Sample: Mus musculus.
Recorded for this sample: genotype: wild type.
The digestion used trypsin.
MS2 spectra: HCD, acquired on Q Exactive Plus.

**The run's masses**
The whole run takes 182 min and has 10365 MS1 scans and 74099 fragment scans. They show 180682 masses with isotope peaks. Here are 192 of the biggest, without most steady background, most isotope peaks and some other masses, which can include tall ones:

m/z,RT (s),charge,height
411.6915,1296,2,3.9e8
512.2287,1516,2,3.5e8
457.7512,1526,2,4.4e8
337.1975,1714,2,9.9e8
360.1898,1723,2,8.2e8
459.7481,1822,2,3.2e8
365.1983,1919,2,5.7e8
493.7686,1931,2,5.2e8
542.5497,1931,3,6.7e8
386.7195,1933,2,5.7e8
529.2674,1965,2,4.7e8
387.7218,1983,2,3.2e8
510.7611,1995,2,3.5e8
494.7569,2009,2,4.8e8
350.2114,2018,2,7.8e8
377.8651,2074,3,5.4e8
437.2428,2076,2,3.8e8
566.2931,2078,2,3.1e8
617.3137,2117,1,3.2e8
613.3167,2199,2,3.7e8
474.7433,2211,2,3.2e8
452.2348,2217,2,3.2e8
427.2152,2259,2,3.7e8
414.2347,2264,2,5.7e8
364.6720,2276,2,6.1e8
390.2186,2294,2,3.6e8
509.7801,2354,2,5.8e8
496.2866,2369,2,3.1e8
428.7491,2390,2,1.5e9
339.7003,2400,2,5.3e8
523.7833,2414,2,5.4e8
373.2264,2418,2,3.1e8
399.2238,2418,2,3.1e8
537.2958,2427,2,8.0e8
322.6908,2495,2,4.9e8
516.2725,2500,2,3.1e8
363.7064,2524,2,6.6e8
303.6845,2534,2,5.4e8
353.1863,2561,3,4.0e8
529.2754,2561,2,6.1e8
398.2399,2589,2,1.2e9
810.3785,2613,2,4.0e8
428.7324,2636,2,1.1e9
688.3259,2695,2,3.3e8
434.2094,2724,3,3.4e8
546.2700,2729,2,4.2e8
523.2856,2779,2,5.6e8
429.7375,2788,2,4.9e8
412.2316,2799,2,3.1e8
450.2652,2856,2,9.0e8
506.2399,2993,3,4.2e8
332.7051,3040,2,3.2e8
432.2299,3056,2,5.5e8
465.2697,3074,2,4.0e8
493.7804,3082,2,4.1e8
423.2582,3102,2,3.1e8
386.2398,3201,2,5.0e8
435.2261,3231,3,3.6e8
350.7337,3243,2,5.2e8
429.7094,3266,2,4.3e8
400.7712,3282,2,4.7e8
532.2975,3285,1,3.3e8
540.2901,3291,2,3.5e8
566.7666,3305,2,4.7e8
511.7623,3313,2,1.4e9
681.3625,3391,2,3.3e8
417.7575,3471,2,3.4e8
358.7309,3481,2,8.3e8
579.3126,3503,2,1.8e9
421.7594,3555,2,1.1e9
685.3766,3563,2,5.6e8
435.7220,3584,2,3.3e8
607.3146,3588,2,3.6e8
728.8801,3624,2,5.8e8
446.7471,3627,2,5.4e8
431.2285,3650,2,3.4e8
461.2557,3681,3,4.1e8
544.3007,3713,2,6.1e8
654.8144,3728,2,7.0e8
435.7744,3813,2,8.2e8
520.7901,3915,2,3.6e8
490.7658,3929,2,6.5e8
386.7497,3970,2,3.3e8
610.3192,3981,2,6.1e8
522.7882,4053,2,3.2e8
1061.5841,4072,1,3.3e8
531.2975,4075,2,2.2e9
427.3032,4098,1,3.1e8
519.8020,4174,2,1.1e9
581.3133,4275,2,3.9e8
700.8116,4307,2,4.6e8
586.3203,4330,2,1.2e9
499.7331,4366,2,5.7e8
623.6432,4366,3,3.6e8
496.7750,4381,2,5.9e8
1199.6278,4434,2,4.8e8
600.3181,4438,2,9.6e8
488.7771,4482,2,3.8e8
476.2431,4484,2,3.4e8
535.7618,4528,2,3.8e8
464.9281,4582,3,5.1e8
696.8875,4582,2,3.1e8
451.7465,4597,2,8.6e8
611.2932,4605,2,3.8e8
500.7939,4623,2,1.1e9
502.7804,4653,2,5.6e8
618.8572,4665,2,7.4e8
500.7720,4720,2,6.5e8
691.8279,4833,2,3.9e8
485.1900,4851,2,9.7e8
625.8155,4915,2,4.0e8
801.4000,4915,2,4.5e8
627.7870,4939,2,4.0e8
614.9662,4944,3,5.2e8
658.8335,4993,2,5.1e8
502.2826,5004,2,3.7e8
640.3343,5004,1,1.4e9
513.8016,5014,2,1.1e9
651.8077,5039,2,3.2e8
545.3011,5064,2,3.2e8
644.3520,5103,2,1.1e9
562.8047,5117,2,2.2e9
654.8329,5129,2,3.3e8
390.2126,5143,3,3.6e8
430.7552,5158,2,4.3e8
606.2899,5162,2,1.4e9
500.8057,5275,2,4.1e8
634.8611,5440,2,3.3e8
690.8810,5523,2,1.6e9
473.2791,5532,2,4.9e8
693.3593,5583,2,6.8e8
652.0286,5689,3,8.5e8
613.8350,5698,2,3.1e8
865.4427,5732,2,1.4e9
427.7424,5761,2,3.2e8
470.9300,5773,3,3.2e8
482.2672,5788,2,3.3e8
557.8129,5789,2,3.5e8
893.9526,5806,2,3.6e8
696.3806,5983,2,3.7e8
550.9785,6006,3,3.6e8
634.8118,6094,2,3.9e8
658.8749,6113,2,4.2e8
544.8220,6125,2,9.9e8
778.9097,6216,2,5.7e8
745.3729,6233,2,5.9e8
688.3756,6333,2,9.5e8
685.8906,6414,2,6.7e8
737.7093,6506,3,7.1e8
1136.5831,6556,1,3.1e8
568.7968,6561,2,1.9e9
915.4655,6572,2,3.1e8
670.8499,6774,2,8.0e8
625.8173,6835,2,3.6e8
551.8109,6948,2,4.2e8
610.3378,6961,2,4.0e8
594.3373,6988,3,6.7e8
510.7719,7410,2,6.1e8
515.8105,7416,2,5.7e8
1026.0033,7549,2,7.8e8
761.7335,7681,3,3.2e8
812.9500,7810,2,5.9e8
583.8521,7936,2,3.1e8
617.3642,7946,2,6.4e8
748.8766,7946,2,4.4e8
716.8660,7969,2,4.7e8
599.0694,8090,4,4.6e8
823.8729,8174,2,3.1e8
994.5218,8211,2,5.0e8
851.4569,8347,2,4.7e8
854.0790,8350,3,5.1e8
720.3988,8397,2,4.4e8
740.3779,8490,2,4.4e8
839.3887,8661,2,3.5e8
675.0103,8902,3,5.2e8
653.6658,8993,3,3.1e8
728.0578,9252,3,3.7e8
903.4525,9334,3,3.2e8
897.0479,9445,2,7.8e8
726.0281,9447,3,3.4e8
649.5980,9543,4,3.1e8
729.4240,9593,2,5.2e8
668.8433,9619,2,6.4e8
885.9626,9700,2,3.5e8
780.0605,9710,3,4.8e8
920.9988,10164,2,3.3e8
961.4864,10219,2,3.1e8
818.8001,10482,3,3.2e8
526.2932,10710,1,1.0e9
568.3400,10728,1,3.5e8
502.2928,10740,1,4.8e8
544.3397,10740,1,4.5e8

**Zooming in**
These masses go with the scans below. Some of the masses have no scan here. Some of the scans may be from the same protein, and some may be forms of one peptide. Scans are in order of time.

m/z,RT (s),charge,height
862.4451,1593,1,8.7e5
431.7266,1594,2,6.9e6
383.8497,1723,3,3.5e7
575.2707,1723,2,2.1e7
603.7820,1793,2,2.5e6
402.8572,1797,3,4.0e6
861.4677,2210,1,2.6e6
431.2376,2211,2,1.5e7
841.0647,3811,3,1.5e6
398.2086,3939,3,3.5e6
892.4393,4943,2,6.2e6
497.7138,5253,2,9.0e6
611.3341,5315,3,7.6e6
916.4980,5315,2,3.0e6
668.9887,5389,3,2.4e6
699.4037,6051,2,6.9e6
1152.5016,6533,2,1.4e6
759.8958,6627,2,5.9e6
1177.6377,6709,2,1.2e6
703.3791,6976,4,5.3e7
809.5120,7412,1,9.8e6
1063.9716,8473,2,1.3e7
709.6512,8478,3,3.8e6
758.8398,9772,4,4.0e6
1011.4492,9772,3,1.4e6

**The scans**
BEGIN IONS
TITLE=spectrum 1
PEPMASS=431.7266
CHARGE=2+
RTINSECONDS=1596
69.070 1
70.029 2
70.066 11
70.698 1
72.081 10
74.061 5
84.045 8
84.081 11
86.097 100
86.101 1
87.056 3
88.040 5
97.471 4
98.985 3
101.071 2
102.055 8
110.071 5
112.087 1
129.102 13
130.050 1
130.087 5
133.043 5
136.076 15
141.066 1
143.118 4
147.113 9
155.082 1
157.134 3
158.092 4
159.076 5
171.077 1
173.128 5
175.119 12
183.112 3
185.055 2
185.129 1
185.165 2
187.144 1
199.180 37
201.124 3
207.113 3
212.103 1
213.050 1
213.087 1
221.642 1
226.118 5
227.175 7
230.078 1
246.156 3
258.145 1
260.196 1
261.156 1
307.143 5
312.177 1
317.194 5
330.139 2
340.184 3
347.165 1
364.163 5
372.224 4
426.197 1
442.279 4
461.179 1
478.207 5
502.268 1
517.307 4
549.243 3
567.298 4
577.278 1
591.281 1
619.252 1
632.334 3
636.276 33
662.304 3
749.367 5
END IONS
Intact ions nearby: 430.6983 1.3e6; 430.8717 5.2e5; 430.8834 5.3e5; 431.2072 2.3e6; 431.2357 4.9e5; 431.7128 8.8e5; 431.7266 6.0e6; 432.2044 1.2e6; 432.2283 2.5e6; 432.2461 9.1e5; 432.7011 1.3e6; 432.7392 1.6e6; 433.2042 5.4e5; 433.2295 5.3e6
Match: IISANGC(+57.02)K (confident, 99%)
Fragment assignments:
ion	m/z
immonium L/I	86.097
a2	199.180
y6	636.276
y1-H2O	129.102
immonium K-NH3	84.081
y1	147.113
b2	227.175
y3	364.163
immonium C(cam)	133.043
y7	749.367
internal IS-CO	173.128
internal SA	159.076
y1-NH3	130.087
y4	478.207
y2	307.143
internal IS-H2O	183.112
internal IS	201.124
y5	549.243
immonium N	87.056
internal SANG	330.139
y4-NH3	461.179
internal SA-H2O	141.066
y6-NH3	619.252

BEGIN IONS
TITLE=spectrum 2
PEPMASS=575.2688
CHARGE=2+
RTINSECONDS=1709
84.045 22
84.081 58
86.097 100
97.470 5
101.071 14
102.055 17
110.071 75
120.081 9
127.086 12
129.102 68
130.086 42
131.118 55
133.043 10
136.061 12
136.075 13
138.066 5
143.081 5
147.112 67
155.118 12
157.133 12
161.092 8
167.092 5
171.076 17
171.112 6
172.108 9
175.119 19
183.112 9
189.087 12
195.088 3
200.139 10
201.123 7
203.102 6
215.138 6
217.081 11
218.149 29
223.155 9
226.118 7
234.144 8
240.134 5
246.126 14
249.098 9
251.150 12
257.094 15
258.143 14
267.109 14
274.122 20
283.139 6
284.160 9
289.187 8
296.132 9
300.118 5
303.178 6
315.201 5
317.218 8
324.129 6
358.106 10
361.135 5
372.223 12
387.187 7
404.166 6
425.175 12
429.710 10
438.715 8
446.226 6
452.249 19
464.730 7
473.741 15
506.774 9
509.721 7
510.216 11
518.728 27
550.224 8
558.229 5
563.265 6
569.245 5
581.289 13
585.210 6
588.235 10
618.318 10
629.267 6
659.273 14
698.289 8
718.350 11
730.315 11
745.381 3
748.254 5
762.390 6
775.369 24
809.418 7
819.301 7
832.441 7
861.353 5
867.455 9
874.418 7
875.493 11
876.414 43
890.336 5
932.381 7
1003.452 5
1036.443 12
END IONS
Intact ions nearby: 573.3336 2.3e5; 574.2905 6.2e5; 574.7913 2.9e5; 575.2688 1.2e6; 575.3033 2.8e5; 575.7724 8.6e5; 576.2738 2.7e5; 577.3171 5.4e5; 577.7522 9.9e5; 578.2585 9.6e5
Match: LC(+57.02)TGHEYAAK (fairly confident, 90%)
Fragment assignments:
ion	m/z
immonium L/I	86.097
immonium H	110.071
y1-H2O	129.102
y1	147.112
immonium K-NH3	84.081
y8	876.414
y1-NH3	130.086
y2	218.149
y9²⁺	518.728
y7	775.369
immonium E-H2O	84.045
b2	274.122
y4	452.249
immonium E	102.055
internal HE	267.109
a2	246.126
immonium Y	136.075
y5	581.289
internal TGHE	425.175
y9	1036.443
y6	718.350
y9-NH3²⁺	510.216
immonium C(cam)	133.043
y2-H2O	200.139
y8-H2O²⁺	429.710
internal TGH	296.132
internal HE-H2O	249.098
b6	698.289
y3	289.187
y8²⁺	438.715
y9-H2O²⁺	509.721
b8	932.381
y2-NH3	201.123
internal GHE	324.129
internal AA	143.081
internal GH-CO	167.092
b5	569.245
b7	861.353
internal GH	195.088

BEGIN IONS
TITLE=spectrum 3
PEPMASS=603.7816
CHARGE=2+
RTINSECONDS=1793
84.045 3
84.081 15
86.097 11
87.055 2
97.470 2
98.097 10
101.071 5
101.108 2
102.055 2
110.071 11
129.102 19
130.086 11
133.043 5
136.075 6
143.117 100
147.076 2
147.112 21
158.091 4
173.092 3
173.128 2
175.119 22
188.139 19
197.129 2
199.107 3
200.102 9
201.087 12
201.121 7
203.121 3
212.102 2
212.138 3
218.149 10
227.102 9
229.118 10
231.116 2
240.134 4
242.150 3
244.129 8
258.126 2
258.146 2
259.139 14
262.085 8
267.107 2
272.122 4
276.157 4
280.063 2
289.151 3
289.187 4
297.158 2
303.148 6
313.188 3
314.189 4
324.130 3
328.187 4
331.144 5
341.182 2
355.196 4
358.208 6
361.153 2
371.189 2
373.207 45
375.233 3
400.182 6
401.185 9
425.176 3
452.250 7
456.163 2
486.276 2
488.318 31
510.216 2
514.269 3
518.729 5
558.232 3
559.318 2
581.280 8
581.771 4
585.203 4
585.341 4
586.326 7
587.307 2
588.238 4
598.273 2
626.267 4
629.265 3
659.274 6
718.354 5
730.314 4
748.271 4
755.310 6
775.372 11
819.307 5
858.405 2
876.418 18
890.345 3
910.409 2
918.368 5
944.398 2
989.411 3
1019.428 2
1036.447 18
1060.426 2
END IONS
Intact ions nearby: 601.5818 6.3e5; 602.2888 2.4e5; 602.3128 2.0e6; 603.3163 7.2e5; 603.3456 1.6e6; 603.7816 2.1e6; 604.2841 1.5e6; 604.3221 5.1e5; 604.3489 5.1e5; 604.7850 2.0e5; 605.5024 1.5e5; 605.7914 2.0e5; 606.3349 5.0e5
Relative to scan 2, this peptide measures about 57.03 Da heavier. The peaks in common include that scan's y2, y3, y4, y6, y7, y8, y9 and y9²⁺. Moved by the same mass: scan 2's b2 to 331.144, b5 to 626.267, b6 to 755.310, b7 to 918.368, b8 to 989.411.
Match: (+57.02)-LC(+57.02)TGHEYAAK (fairly confident, 85%)
Fragment assignments:
ion	m/z
a1	143.117
y1	147.112
y1-H2O	129.102
y8	876.418
y9	1036.447
immonium K-NH3	84.081
immonium H	110.071
immonium L/I	86.097
y1-NH3	130.086
y7	775.372
y2	218.149
y2-NH3	201.121
y4	452.250
a2	303.148
b6	755.310
immonium Y	136.075
y9²⁺	518.729
y6	718.354
b2	331.144
immonium C(cam)	133.043
b7	918.368
y3	289.187
b5	626.267
internal TGHE	425.176
b8	989.411
immonium E-H2O	84.045
internal GHE	324.130
immonium E	102.055
y8-H2O	858.405
a5	598.273
y9-NH3²⁺	510.216
internal C(+57.02)TGH	456.163
immonium K	101.108
y9-NH3	1019.428

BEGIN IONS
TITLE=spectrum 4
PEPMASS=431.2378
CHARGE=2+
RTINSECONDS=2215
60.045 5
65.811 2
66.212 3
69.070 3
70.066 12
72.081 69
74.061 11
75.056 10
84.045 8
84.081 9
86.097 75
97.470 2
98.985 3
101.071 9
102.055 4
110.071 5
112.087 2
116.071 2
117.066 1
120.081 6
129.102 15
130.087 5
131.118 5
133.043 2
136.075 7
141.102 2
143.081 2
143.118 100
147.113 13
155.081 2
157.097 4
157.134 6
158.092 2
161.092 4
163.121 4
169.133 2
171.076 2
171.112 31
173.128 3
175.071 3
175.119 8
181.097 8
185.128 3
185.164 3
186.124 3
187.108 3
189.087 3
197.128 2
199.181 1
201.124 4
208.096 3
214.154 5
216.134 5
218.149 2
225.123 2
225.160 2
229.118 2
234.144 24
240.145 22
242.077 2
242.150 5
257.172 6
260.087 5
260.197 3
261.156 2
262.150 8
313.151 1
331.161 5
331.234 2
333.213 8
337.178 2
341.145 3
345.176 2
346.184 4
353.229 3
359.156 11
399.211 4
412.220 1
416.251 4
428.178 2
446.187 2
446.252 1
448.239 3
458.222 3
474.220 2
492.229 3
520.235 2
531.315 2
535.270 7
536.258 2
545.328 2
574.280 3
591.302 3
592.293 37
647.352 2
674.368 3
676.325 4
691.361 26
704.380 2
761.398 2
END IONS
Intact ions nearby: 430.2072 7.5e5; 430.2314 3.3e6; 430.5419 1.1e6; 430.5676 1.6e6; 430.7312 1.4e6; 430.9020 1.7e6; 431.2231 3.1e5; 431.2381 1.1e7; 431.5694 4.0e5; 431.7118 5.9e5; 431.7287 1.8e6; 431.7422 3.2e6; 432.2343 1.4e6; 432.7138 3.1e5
Match: GIVGSDVSK (confident, 99%)
Fragment assignments:
ion	m/z
a2	143.118
immonium L/I	86.097
immonium V	72.081
y6	592.293
b2	171.112
y7	691.361
y2	234.144
y1-H2O	129.102
y1	147.113
internal VGSD	359.156
immonium K-NH3	84.081
y3	333.213
y5	535.270
internal GSD	260.087
y1-NH3	130.087
y2-H2O	216.134
immonium S	60.045
internal VG	157.097
y7²⁺	346.184
y6-H2O	574.280
y4	448.239
internal VS	187.108
internal GSD-H2O	242.077
y7-H2O²⁺	337.178

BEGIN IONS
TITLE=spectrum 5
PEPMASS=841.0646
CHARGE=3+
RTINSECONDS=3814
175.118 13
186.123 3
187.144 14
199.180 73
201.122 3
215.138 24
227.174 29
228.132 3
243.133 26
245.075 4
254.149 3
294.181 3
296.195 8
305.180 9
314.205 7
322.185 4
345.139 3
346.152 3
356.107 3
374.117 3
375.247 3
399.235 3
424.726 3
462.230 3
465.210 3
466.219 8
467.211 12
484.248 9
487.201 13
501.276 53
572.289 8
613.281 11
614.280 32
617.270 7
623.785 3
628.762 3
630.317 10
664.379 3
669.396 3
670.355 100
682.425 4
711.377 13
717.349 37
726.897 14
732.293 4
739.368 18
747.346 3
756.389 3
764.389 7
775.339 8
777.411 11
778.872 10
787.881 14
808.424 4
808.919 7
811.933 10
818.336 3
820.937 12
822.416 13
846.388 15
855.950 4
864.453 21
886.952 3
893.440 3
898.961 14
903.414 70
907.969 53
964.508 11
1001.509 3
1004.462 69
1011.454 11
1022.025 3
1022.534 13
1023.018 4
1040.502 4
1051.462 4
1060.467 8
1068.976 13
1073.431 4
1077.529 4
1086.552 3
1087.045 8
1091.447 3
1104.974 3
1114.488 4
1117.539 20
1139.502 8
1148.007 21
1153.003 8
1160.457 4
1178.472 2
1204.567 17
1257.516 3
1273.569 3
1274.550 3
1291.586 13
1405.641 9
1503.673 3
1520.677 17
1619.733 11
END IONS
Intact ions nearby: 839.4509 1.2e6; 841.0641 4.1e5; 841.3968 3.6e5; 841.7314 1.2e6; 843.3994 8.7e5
Match: IISANGC(+57.02)K(+58.01)VDNSSLTGESEPQTR (leaning, 70%)
Fragment assignments:
ion	m/z
a2	199.180
y8	903.414
y9	1004.462
y4	501.276
y6	717.349
b2	227.174
internal LT	215.138
y21²⁺	1148.007
y10	1117.539
y11	1204.567
y14	1520.677
y7	846.388
internal LT-CO	187.144
y19²⁺	1068.976
y1	175.118
y15	1619.733
y5	630.317
y4-NH3	484.248
y13	1405.641
y19-NH3²⁺	1060.467
b3-H2O	296.195
y21-NH3²⁺	1139.502
b3	314.205
internal IS	201.122
b9	1001.509

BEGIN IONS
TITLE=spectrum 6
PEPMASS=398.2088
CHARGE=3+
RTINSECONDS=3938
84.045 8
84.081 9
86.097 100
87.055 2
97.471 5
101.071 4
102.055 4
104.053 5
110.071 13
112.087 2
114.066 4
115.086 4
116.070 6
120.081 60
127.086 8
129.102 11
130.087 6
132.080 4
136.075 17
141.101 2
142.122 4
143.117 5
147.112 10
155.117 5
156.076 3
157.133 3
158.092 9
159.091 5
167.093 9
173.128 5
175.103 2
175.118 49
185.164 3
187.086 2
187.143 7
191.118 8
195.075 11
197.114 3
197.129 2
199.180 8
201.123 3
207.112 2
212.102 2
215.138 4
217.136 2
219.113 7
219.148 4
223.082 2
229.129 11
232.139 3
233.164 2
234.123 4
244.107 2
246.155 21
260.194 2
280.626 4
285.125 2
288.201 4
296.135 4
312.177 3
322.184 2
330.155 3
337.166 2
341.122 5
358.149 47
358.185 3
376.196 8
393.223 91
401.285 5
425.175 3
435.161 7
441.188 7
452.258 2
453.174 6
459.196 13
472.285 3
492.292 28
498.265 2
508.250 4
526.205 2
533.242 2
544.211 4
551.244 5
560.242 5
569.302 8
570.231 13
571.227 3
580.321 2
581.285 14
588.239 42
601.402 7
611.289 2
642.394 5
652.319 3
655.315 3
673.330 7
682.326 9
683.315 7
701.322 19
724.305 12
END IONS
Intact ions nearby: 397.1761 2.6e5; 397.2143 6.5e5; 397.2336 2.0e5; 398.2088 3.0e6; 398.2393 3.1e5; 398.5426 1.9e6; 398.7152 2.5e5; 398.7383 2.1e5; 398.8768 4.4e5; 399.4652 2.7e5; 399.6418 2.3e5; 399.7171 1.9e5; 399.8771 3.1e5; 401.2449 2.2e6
Match: (+57.02)-YHTEIVFAR (tentative, 55%); else YH(+57.02)TEIVFAR (doubtful, 20%)
Fragment assignments, assuming the first:
ion	m/z
immonium L/I	86.097
y3	393.223
immonium F	120.081
y1	175.118
b2	358.149
b4	588.239
y4	492.292
y2	246.155
b5	701.322
immonium Y	136.075
immonium H	110.071
b3	459.196
b4-H2O	570.231
y2-NH3	229.129
y1-NH3	158.092
immonium E-H2O	84.045
internal FA-CO	191.118
y3-NH3	376.196
a5	673.330
b3-H2O	441.188
internal FA	219.113
b5-H2O	683.315
a4	560.242
immonium E	102.055
a2	330.155
y3²⁺	197.114
immonium R-NH3	112.087

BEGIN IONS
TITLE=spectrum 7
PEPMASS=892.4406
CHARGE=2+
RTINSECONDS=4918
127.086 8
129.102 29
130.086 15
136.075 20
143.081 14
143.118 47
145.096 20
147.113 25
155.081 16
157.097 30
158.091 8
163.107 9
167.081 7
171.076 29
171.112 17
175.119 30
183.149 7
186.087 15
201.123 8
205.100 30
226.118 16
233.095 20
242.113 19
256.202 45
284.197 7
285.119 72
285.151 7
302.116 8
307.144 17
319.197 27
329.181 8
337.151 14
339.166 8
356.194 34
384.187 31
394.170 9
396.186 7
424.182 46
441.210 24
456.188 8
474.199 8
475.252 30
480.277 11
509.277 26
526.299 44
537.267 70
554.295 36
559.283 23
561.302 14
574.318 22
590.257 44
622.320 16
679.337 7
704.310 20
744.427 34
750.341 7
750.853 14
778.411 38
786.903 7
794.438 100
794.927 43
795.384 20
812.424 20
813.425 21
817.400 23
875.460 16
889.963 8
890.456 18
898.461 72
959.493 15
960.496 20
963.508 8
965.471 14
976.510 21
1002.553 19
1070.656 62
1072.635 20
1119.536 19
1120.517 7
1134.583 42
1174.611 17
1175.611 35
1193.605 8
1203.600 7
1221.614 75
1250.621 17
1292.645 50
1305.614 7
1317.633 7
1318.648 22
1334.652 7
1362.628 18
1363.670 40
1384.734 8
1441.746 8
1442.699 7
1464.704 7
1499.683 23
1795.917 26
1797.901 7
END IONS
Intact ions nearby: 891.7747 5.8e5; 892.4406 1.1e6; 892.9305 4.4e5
Match: TMSTAASGTTMGLVEQAK (fairly confident, 90%)
Fragment assignments:
ion	m/z
y12	1221.614
y13	1292.645
y11	1134.583
y14	1363.670
y7	744.427
a2	205.100
y4	475.252
y1-H2O	129.102
y1	147.113
y11-NH3²⁺	559.283
y5	574.318
y9	976.510
b2	233.095
y8	875.460
y1-NH3	130.086
y9-NH3	959.493
b5-H2O	474.199
b3-H2O	302.116
y3-NH3	329.181
y2-NH3	201.123
y12-H2O	1203.600

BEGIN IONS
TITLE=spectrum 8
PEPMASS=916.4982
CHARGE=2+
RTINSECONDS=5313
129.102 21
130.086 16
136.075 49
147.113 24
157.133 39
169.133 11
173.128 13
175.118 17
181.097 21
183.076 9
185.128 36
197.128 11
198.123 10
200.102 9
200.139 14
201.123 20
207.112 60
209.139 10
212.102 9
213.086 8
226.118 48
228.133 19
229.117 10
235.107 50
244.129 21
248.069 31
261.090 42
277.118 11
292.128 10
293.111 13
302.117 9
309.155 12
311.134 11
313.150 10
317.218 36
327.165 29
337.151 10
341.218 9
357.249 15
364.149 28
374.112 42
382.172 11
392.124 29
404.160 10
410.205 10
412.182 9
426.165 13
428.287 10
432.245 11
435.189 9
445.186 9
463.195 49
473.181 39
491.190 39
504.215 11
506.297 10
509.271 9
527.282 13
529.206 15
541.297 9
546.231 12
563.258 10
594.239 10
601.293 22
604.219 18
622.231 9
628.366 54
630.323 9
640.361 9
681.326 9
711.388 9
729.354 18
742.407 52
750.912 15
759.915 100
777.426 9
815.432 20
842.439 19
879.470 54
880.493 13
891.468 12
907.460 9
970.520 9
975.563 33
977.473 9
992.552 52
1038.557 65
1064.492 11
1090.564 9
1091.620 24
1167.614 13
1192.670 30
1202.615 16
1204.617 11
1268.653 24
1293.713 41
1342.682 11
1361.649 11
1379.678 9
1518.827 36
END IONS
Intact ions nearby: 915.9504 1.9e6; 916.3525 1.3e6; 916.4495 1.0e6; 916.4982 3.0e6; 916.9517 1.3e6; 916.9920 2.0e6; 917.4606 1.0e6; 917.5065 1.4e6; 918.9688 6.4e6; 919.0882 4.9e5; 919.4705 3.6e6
Match: ALEPQTTVIHNPVDGIK (confident, 99%)
Fragment assignments:
ion	m/z
y14²⁺	759.915
y8	879.470
y6	628.366
y7	742.407
y9	992.552
y12	1293.713
a2	157.133
b2	185.128
y3	317.218
y14	1518.827
y11	1192.670
internal PQT	327.165
y10	1091.620
y1	147.113
y1-H2O	129.102
y15-H2O²⁺	815.432
y1-NH3	130.086
y14-H2O²⁺	750.912
internal PQTTV	527.282
internal PQT-H2O	309.155
y4	432.245
b11	1204.617
y13²⁺	711.388

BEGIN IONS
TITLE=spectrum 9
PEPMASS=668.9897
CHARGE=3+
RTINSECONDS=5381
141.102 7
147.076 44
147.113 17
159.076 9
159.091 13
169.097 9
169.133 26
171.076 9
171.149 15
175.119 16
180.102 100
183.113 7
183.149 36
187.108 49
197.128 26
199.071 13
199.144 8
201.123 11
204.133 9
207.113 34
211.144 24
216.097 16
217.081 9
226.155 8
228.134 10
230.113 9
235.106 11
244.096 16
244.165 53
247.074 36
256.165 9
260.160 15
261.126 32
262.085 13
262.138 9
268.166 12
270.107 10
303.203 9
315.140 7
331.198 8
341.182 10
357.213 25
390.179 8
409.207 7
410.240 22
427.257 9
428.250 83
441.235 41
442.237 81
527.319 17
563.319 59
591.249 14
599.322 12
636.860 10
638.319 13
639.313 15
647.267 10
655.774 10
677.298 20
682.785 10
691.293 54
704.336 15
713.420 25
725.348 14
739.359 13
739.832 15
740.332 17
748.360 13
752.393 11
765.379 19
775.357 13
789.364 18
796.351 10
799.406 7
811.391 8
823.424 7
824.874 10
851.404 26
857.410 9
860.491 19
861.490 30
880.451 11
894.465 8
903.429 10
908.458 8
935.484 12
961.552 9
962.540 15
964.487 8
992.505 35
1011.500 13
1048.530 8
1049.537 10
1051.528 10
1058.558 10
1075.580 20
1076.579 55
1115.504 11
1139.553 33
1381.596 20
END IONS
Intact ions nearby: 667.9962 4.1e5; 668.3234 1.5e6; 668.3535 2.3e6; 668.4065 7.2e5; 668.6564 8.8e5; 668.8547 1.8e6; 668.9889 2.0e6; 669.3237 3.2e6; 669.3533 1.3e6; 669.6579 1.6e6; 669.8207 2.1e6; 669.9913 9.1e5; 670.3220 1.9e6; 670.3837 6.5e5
Match: WQNVH(+57.02)FHC(+57.02)SGAPVAPLQ (doubtful, 35%); else WQNVHFH(+57.02)C(+57.02)SGAPVAPLQ (doubtful, 35%)
Fragment assignments, assuming the first:
ion	m/z
y4	428.250
b11²⁺	691.293
y1	147.076
b6-H2O	851.404
y3	357.213
y4-H2O	410.240
b11	1381.596
b13²⁺	789.364
y5	527.319
b12²⁺ isotope	740.332
internal SGA	216.097
b5-H2O	704.336
y2	260.160
b12²⁺	739.832
immonium W	159.091
y13²⁺	739.359
internal APV	268.166
b11-NH3²⁺	682.785
b10²⁺	655.774
b14²⁺	824.874
b10-NH3²⁺	647.267
b2	315.140

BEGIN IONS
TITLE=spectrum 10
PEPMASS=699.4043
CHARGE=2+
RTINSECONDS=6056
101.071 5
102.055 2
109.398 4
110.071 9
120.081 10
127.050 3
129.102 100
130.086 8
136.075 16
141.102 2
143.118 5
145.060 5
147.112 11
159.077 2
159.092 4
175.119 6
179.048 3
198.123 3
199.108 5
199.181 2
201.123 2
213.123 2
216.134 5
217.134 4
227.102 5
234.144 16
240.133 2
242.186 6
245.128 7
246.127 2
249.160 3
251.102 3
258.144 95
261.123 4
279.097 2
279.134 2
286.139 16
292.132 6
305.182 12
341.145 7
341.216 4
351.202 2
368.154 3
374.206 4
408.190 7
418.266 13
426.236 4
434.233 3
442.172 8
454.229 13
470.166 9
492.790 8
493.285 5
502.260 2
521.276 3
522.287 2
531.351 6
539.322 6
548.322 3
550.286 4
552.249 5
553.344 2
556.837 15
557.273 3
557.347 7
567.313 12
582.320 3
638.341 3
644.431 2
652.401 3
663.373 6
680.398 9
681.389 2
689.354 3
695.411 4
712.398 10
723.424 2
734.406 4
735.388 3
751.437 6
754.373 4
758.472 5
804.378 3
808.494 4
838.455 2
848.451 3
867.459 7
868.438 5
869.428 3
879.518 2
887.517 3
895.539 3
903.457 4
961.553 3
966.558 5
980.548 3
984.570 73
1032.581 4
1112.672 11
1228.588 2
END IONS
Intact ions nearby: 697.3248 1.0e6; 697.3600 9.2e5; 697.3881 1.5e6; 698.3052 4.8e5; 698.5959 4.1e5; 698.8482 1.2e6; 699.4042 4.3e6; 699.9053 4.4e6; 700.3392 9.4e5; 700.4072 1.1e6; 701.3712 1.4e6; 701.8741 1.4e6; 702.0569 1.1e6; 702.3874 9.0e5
Match: (+57.02)-DLKPENLLLASK (leaning, 70%)
Fragment assignments:
ion	m/z
y1-H2O	129.102
a2	258.144
y9	984.570
b2	286.139
y2	234.144
y10²⁺	556.837
internal PENL	454.229
y4	418.266
internal PENLL	567.313
y3	305.182
y10	1112.672
y1	147.112
internal PENLLL	680.398
y9²⁺	492.790
y1-NH3	130.086
internal PEN	341.145
b7	867.459
y5	531.351
internal LK	242.186
internal PE	227.102
y7	758.472
y2-H2O	216.134
y9-H2O	966.558
a1	145.060
internal PE-CO	199.108
b6	754.373
internal NLL	341.216
y8	887.517
b8	980.548
b7²⁺	434.233
y10-NH3²⁺	548.322
y6	644.431
internal AS	159.077
immonium E	102.055

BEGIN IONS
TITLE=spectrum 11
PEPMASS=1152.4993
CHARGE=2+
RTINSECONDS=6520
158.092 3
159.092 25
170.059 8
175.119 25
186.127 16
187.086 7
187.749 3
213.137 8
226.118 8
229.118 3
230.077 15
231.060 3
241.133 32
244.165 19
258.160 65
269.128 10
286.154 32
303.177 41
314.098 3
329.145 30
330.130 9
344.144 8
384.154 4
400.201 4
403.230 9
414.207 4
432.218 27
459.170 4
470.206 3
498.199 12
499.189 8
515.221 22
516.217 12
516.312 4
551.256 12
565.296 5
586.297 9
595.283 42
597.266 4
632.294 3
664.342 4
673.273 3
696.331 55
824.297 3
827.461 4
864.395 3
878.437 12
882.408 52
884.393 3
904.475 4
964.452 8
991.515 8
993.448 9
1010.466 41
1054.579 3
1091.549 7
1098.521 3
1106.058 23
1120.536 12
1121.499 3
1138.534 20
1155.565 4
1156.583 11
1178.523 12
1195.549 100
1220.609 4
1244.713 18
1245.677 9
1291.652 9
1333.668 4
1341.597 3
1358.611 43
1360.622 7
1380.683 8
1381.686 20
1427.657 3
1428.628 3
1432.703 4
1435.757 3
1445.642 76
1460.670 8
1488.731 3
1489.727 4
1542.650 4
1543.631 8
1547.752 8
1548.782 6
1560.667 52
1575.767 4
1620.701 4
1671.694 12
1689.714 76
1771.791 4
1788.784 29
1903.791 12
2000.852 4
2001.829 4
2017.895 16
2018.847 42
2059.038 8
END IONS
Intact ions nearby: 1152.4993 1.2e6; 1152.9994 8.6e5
Match: WVN(+0.98)DVEDSYGQQWTYEQR (fairly confident, 90%); else WVNDVEDSYGQQWTYEQR selected as M+1 (doubtful, 5%)
Fragment assignments, assuming the first:
ion	m/z
y9	1195.549
y13	1689.714
y11	1445.642
a2	258.160
y5	696.331
y6	882.408
y12	1560.667
y10	1358.611
y16	2018.847
y4	595.283
y2	303.177
y7	1010.466
b2	286.154
y14	1788.784
y3	432.218
immonium W	159.092
y1	175.119
y8	1138.534
y15	1903.791
b4-H2O	498.199
y9-NH3	1178.523
y13-H2O	1671.694
internal VN(+0.98)D	330.130
y7-NH3	993.448
y12-NH3	1543.631
internal DVE	344.144
internal N(+0.98)DVE	459.170
b16	2001.829
b3-NH3	384.154
y3-H2O	414.207
b5-H2O	597.266
y12-H2O	1542.650
internal N(+0.98)D	231.060
internal VE	229.118
y8-NH3	1121.499
y11-NH3	1428.628
y1-NH3	158.092
y6-H2O	864.395
y10-NH3	1341.597

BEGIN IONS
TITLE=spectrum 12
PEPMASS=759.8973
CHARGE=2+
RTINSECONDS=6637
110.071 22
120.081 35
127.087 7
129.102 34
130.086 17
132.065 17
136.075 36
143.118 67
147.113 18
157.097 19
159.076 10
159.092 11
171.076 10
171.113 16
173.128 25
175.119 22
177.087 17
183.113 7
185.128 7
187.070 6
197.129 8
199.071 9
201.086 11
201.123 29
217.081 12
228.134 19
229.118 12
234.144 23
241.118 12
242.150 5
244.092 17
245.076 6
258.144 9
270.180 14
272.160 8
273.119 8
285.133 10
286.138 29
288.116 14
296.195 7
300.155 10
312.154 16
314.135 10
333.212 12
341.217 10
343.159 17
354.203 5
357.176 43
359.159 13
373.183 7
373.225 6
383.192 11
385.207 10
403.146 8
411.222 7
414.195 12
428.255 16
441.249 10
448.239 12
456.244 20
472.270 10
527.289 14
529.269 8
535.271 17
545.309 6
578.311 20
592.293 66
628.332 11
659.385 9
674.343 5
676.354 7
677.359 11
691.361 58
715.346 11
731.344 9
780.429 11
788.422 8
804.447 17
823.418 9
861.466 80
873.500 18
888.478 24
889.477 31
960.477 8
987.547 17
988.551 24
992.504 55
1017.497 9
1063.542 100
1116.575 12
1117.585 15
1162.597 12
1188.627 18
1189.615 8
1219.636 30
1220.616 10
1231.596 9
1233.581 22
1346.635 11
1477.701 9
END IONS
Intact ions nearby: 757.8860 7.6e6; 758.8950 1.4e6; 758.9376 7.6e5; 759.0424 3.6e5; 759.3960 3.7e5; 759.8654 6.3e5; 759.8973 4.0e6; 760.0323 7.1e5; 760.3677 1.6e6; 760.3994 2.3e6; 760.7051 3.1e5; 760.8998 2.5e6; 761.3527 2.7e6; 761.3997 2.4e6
Relative to scan 4, the neutral mass is about 657.32 Da heavier. Shared peaks include scan 4's y1, y2, y3, y4, y5, y6 and y7.
Match: ADIGVAMGIVGSDVSK (confident, 99%)
Fragment assignments:
ion	m/z
y11	1063.542
y9	861.466
y6	592.293
y7	691.361
y10	992.504
b4	357.176
y1-H2O	129.102
y13	1219.636
internal DIG	286.138
y2	234.144
b5	456.244
internal GVA	228.134
y1	147.113
y5	535.271
y1-NH3	130.086
y8	804.447
internal IGV	270.180
internal VGSD	359.159
y3	333.212
y4	448.239
b8	715.346
internal DIGV	385.207
internal IGVA	341.217
a2	159.076
b3	300.155
a3	272.160
b2	187.070

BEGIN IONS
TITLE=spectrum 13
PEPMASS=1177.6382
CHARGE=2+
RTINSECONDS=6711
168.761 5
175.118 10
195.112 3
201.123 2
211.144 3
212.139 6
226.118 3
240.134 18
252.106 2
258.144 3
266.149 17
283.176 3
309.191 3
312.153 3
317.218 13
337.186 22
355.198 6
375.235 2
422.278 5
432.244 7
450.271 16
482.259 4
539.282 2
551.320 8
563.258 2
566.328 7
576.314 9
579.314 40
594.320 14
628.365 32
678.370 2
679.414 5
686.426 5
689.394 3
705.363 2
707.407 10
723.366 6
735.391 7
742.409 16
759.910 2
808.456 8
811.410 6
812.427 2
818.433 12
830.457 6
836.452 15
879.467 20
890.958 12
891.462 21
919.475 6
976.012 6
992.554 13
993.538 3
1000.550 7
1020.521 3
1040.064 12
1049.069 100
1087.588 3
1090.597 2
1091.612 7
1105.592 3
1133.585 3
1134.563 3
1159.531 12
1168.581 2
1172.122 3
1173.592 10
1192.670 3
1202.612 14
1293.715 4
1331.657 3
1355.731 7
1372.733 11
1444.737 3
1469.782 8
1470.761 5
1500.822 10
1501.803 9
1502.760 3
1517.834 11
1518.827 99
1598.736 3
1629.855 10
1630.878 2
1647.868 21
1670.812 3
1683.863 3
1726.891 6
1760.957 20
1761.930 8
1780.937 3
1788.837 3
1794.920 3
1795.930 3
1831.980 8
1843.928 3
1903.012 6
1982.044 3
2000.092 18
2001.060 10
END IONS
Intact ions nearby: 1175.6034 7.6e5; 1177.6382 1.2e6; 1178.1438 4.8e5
Compared with scan 8, this peptide measures about 522.28 Da heavier. Shared peaks include scan 8's y7, y8, y9, y10, y11, y12, y14 and y14²⁺. Shifted by that mass: that scan's b2 to 707.407 (b8 here), b11 to 1726.891 (b17 here).
Match: GSLPPAALEPQTTVIHNPVDGIK (confident, 99%)
Fragment assignments:
ion	m/z
y20²⁺	1049.069
y14	1518.827
internal PPAALE	579.314
y6	628.365
b4-H2O	337.186
y15	1647.868
y16	1760.957
y8	879.467
y19	2000.092
b3-H2O	240.134
internal PPA	266.149
y7	742.409
internal PPAAL	450.271
b9	836.452
b7	594.320
y3	317.218
y9	992.554
b9-H2O	818.433
y20-H2O²⁺	1040.064
y15-H2O	1629.855
b8	707.407
y14-H2O	1500.822
b7-H2O	576.314
y14-NH3	1501.803
a9	808.456
y17	1831.980
y4	432.244
a7	566.328
y19²⁺	1000.550
y10	1091.612
y18	1903.012
b17	1726.891
b4	355.198
a8	679.414
internal PAALE	482.259
y12	1293.715
y11	1192.670
internal PP	195.112
y21²⁺	1105.592
internal PQ	226.118
b3	258.144
internal PVD	312.153
b8-H2O	689.394
internal LP	211.144
y19-H2O	1982.044
internal SL	201.123
internal HN	252.106
y14²⁺	759.910

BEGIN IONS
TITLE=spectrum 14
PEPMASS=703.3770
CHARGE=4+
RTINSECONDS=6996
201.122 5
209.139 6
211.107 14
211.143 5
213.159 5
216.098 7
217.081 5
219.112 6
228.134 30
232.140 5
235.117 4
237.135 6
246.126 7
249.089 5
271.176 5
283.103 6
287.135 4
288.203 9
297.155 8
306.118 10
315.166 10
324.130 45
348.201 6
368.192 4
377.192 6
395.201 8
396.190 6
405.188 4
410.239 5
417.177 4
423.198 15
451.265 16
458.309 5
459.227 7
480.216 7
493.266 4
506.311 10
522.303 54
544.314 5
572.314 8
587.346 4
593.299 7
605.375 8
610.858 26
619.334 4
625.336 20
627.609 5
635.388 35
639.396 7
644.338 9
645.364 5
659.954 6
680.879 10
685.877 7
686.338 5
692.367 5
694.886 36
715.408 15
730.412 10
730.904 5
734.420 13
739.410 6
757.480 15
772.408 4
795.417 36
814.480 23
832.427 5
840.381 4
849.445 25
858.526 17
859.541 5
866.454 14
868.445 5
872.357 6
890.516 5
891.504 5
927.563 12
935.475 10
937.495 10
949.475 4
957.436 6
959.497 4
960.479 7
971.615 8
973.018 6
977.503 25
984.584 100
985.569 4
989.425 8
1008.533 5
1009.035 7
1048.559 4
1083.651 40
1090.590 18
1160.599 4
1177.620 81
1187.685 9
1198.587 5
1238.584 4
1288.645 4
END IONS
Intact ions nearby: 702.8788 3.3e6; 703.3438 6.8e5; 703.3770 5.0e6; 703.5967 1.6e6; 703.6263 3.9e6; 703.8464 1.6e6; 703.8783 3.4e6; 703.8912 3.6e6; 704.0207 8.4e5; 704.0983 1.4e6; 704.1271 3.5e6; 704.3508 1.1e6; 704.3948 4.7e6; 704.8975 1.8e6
Match: PIHTTILNPHVHVIGEDAAC(+57.02)IAYIR (confident, 99%)
Fragment assignments:
ion	m/z
y4	522.303
y6	795.417
y5	635.388
b17³⁺	625.336
y3	451.265
y7	866.454
y8	937.495
b12²⁺	680.879
b13²⁺	730.412
y2	288.203
b19²⁺ isotope	1009.035
b3	348.201
b18²⁺	973.018
b8	890.516
b19²⁺	1008.533
y2-NH3	271.176
b2	211.143
y11	1238.584

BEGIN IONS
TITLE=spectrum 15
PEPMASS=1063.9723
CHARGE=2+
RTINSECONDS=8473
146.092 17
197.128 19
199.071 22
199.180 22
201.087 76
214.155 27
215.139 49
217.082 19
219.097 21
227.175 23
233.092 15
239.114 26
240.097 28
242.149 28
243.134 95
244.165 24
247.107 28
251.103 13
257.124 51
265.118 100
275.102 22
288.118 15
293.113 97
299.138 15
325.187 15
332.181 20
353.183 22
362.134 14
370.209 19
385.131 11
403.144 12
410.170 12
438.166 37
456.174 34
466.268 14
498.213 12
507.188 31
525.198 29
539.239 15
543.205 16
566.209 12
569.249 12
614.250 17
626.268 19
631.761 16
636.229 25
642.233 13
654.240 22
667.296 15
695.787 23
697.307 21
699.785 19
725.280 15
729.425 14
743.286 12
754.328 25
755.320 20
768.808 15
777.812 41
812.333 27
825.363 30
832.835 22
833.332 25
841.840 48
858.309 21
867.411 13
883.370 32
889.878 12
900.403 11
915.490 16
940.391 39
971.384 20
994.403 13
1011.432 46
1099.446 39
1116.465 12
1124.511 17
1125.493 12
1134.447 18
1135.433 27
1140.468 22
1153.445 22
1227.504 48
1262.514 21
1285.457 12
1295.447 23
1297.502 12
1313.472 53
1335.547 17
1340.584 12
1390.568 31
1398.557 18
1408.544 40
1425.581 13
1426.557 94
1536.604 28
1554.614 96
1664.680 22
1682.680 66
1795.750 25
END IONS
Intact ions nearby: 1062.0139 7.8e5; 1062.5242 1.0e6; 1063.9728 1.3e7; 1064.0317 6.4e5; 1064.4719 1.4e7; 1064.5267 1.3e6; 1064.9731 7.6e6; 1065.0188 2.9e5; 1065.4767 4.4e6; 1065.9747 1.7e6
Match: EYYSEADASHC(+57.02)IQQILEA (confident, 99%)
Fragment assignments:
ion	m/z
a2	265.118
b2	293.113
b13	1554.614
internal LE	243.134
b12	1426.557
y2-H2O	201.087
b14	1682.680
b11	1313.472
internal QQ	257.124
internal LE-CO	215.139
b14²⁺	841.840
b13²⁺	777.812
b12-H2O	1408.544
b3-H2O	438.166
b3	456.174
b4-H2O	525.198
b13-H2O	1536.604
internal IQ	242.149
b10-H2O	1135.433
internal IQ-CO	214.155
b15	1795.750
b14-NH3²⁺	833.332
internal IL	227.175
b2-H2O	275.102
b10	1153.445
internal IL-CO	199.180
b5-H2O	654.240
b14-H2O²⁺	832.835
internal SE-H2O	199.071
y2	219.097
b7	858.309
y3	332.181
internal IQQ	370.209
internal SE	217.082
a12	1398.557
b4	543.205
b13-H2O²⁺	768.808
internal HC(+57.02)IQ	539.239
b6-H2O	725.280
internal SEA	288.118
internal YS-H2O	233.092
internal YS	251.103
internal SHC(+57.02)I	498.213
b6	743.286
internal SEAD	403.144
internal SHC(+57.02)	385.131

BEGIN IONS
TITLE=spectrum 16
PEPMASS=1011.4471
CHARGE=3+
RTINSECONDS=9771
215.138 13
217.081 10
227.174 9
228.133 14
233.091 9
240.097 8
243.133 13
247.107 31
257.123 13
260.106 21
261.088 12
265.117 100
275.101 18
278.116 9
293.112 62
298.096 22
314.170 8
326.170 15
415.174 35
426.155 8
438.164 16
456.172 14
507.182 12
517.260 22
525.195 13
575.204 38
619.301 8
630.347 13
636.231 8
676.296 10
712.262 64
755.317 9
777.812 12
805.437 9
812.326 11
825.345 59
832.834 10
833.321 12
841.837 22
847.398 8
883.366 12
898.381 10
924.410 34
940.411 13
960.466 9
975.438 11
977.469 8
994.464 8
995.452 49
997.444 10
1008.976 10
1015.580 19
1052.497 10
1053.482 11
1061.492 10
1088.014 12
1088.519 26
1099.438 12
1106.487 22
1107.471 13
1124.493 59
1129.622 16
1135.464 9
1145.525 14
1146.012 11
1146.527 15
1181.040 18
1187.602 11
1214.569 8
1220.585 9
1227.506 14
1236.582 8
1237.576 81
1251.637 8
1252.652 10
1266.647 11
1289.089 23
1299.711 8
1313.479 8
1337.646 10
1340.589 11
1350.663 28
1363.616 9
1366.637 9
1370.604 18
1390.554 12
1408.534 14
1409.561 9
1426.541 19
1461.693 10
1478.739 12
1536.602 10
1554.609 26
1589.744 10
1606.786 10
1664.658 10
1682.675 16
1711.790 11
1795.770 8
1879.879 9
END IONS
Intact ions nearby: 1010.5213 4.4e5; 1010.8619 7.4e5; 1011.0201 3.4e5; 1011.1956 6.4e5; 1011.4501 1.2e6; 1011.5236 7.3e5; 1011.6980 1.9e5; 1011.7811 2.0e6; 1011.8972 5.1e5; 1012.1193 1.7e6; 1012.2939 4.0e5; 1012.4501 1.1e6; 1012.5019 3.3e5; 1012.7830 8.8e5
Against scan 15, this peptide measures about 905.39 Da heavier. Shared peaks include scan 15's b3, b11, b12, b13, b13²⁺, b14, b14²⁺ and b15. Shifted by that mass: scan 15's y2 to 1124.493 (y9 here), y3 to 1237.576 (y10 here).
Match: EYYSEADASHC(+57.02)IQQILEAVLHC(+57.02)HQM (confident, 99%)
Fragment assignments:
ion	m/z
a2	265.117
y10	1237.576
y5	712.262
b2	293.112
y6	825.345
y9	1124.493
y8	995.452
y4	575.204
y3	415.174
y7	924.410
y11	1350.663
b13	1554.609
y18²⁺ isotope	1088.519
y22²⁺	1289.089
y9-H2O	1106.487
b14²⁺	841.837
internal HC(+57.02)	298.096
y2-H2O	260.106
b12	1426.541
y23²⁺	1370.604
b2-H2O	275.101
y20²⁺	1181.040
b3-H2O	438.164
b14	1682.675
y19²⁺	1145.525
b3	456.172
b12-H2O	1408.534
internal LE-CO	215.138
y9-NH3	1107.471
internal QQ	257.123
b4-H2O	525.195
internal LE	243.133
y18²⁺	1088.014
y2-NH3	261.088
b14-NH3²⁺	833.321
b13²⁺	777.812
b13-H2O	1536.602
y13	1606.786
b14-H2O	1664.658
internal SE	217.081
b15²⁺	898.381
y12-NH3	1461.693
y13-NH3	1589.744
y17²⁺	1052.497
b14-H2O²⁺	832.834
y16²⁺	1008.976
y2	278.116
y15	1879.879
internal IL	227.174
b15	1795.770
internal LEA	314.170
internal C(+57.02)HQ	426.155
b11	1313.479

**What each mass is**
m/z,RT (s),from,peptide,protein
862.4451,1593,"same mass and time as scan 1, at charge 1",IISANGC(+57.02)K,Atp1a1
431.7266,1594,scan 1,IISANGC(+57.02)K,Atp1a1
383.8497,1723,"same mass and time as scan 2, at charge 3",LC(+57.02)TGHEYAAK,Camk2b
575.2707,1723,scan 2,LC(+57.02)TGHEYAAK,Camk2b
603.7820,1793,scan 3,(+57.02)-LC(+57.02)TGHEYAAK,Camk2b
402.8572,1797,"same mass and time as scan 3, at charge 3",(+57.02)-LC(+57.02)TGHEYAAK,Camk2b
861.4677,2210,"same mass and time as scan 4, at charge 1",GIVGSDVSK,Atp1a1
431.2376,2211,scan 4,GIVGSDVSK,Atp1a1
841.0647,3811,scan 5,IISANGC(+57.02)K(+58.01)VDNSSLTGESEPQTR (uncertain),"Atp1a1, if the peptide is right"
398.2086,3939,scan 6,(+57.02)-YHTEIVFAR (uncertain),"Atp1a1, if the peptide is right"
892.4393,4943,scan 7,TMSTAASGTTMGLVEQAK,Camk2b
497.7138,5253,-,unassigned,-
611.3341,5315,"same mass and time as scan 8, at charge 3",ALEPQTTVIHNPVDGIK,Camk2b
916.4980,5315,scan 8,ALEPQTTVIHNPVDGIK,Camk2b
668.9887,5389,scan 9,WQNVH(+57.02)FHC(+57.02)SGAPVAPLQ (only a guess),"Camk2b, if the peptide is right"
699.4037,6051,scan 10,(+57.02)-DLKPENLLLASK (uncertain),"Camk2b (or a close relative), if the peptide is right"
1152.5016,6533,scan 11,WVN(+0.98)DVEDSYGQQWTYEQR,Atp1a1
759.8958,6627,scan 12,ADIGVAMGIVGSDVSK,Atp1a1
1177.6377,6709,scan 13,GSLPPAALEPQTTVIHNPVDGIK,Camk2b
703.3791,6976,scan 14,PIHTTILNPHVHVIGEDAAC(+57.02)IAYIR,Camk2b (or a close relative)
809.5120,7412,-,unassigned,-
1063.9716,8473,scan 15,EYYSEADASHC(+57.02)IQQILEA,Camk2b (or a close relative)
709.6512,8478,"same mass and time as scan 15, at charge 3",EYYSEADASHC(+57.02)IQQILEA,Camk2b (or a close relative)
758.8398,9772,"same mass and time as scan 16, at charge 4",EYYSEADASHC(+57.02)IQQILEAVLHC(+57.02)HQM,Camk2b (or a close relative)
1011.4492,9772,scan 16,EYYSEADASHC(+57.02)IQQILEAVLHC(+57.02)HQM,Camk2b (or a close relative)

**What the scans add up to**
- Scans 1, 4, 11 and 12: 4 peptides of Sodium/potassium-transporting ATPase subunit alpha-1 (Atp1a1, Q8VDN2). These scans cover residues 205-212, 728-743 and 894-911 of its 1023 residues. Scans 5 and 6 may belong here too.
- Scans 2, 3, 7, 8, 13, 14, 15 and 16: 7 peptides of Calcium/calmodulin-dependent protein kinase type II subunit beta (Camk2b, P28652). These scans cover residues 34-43, 106-130, 325-342, 370-392 and 473-497 of its 542 residues. 3 of the peptides could also come from a close relative. Scans 9 and 10 may belong here too.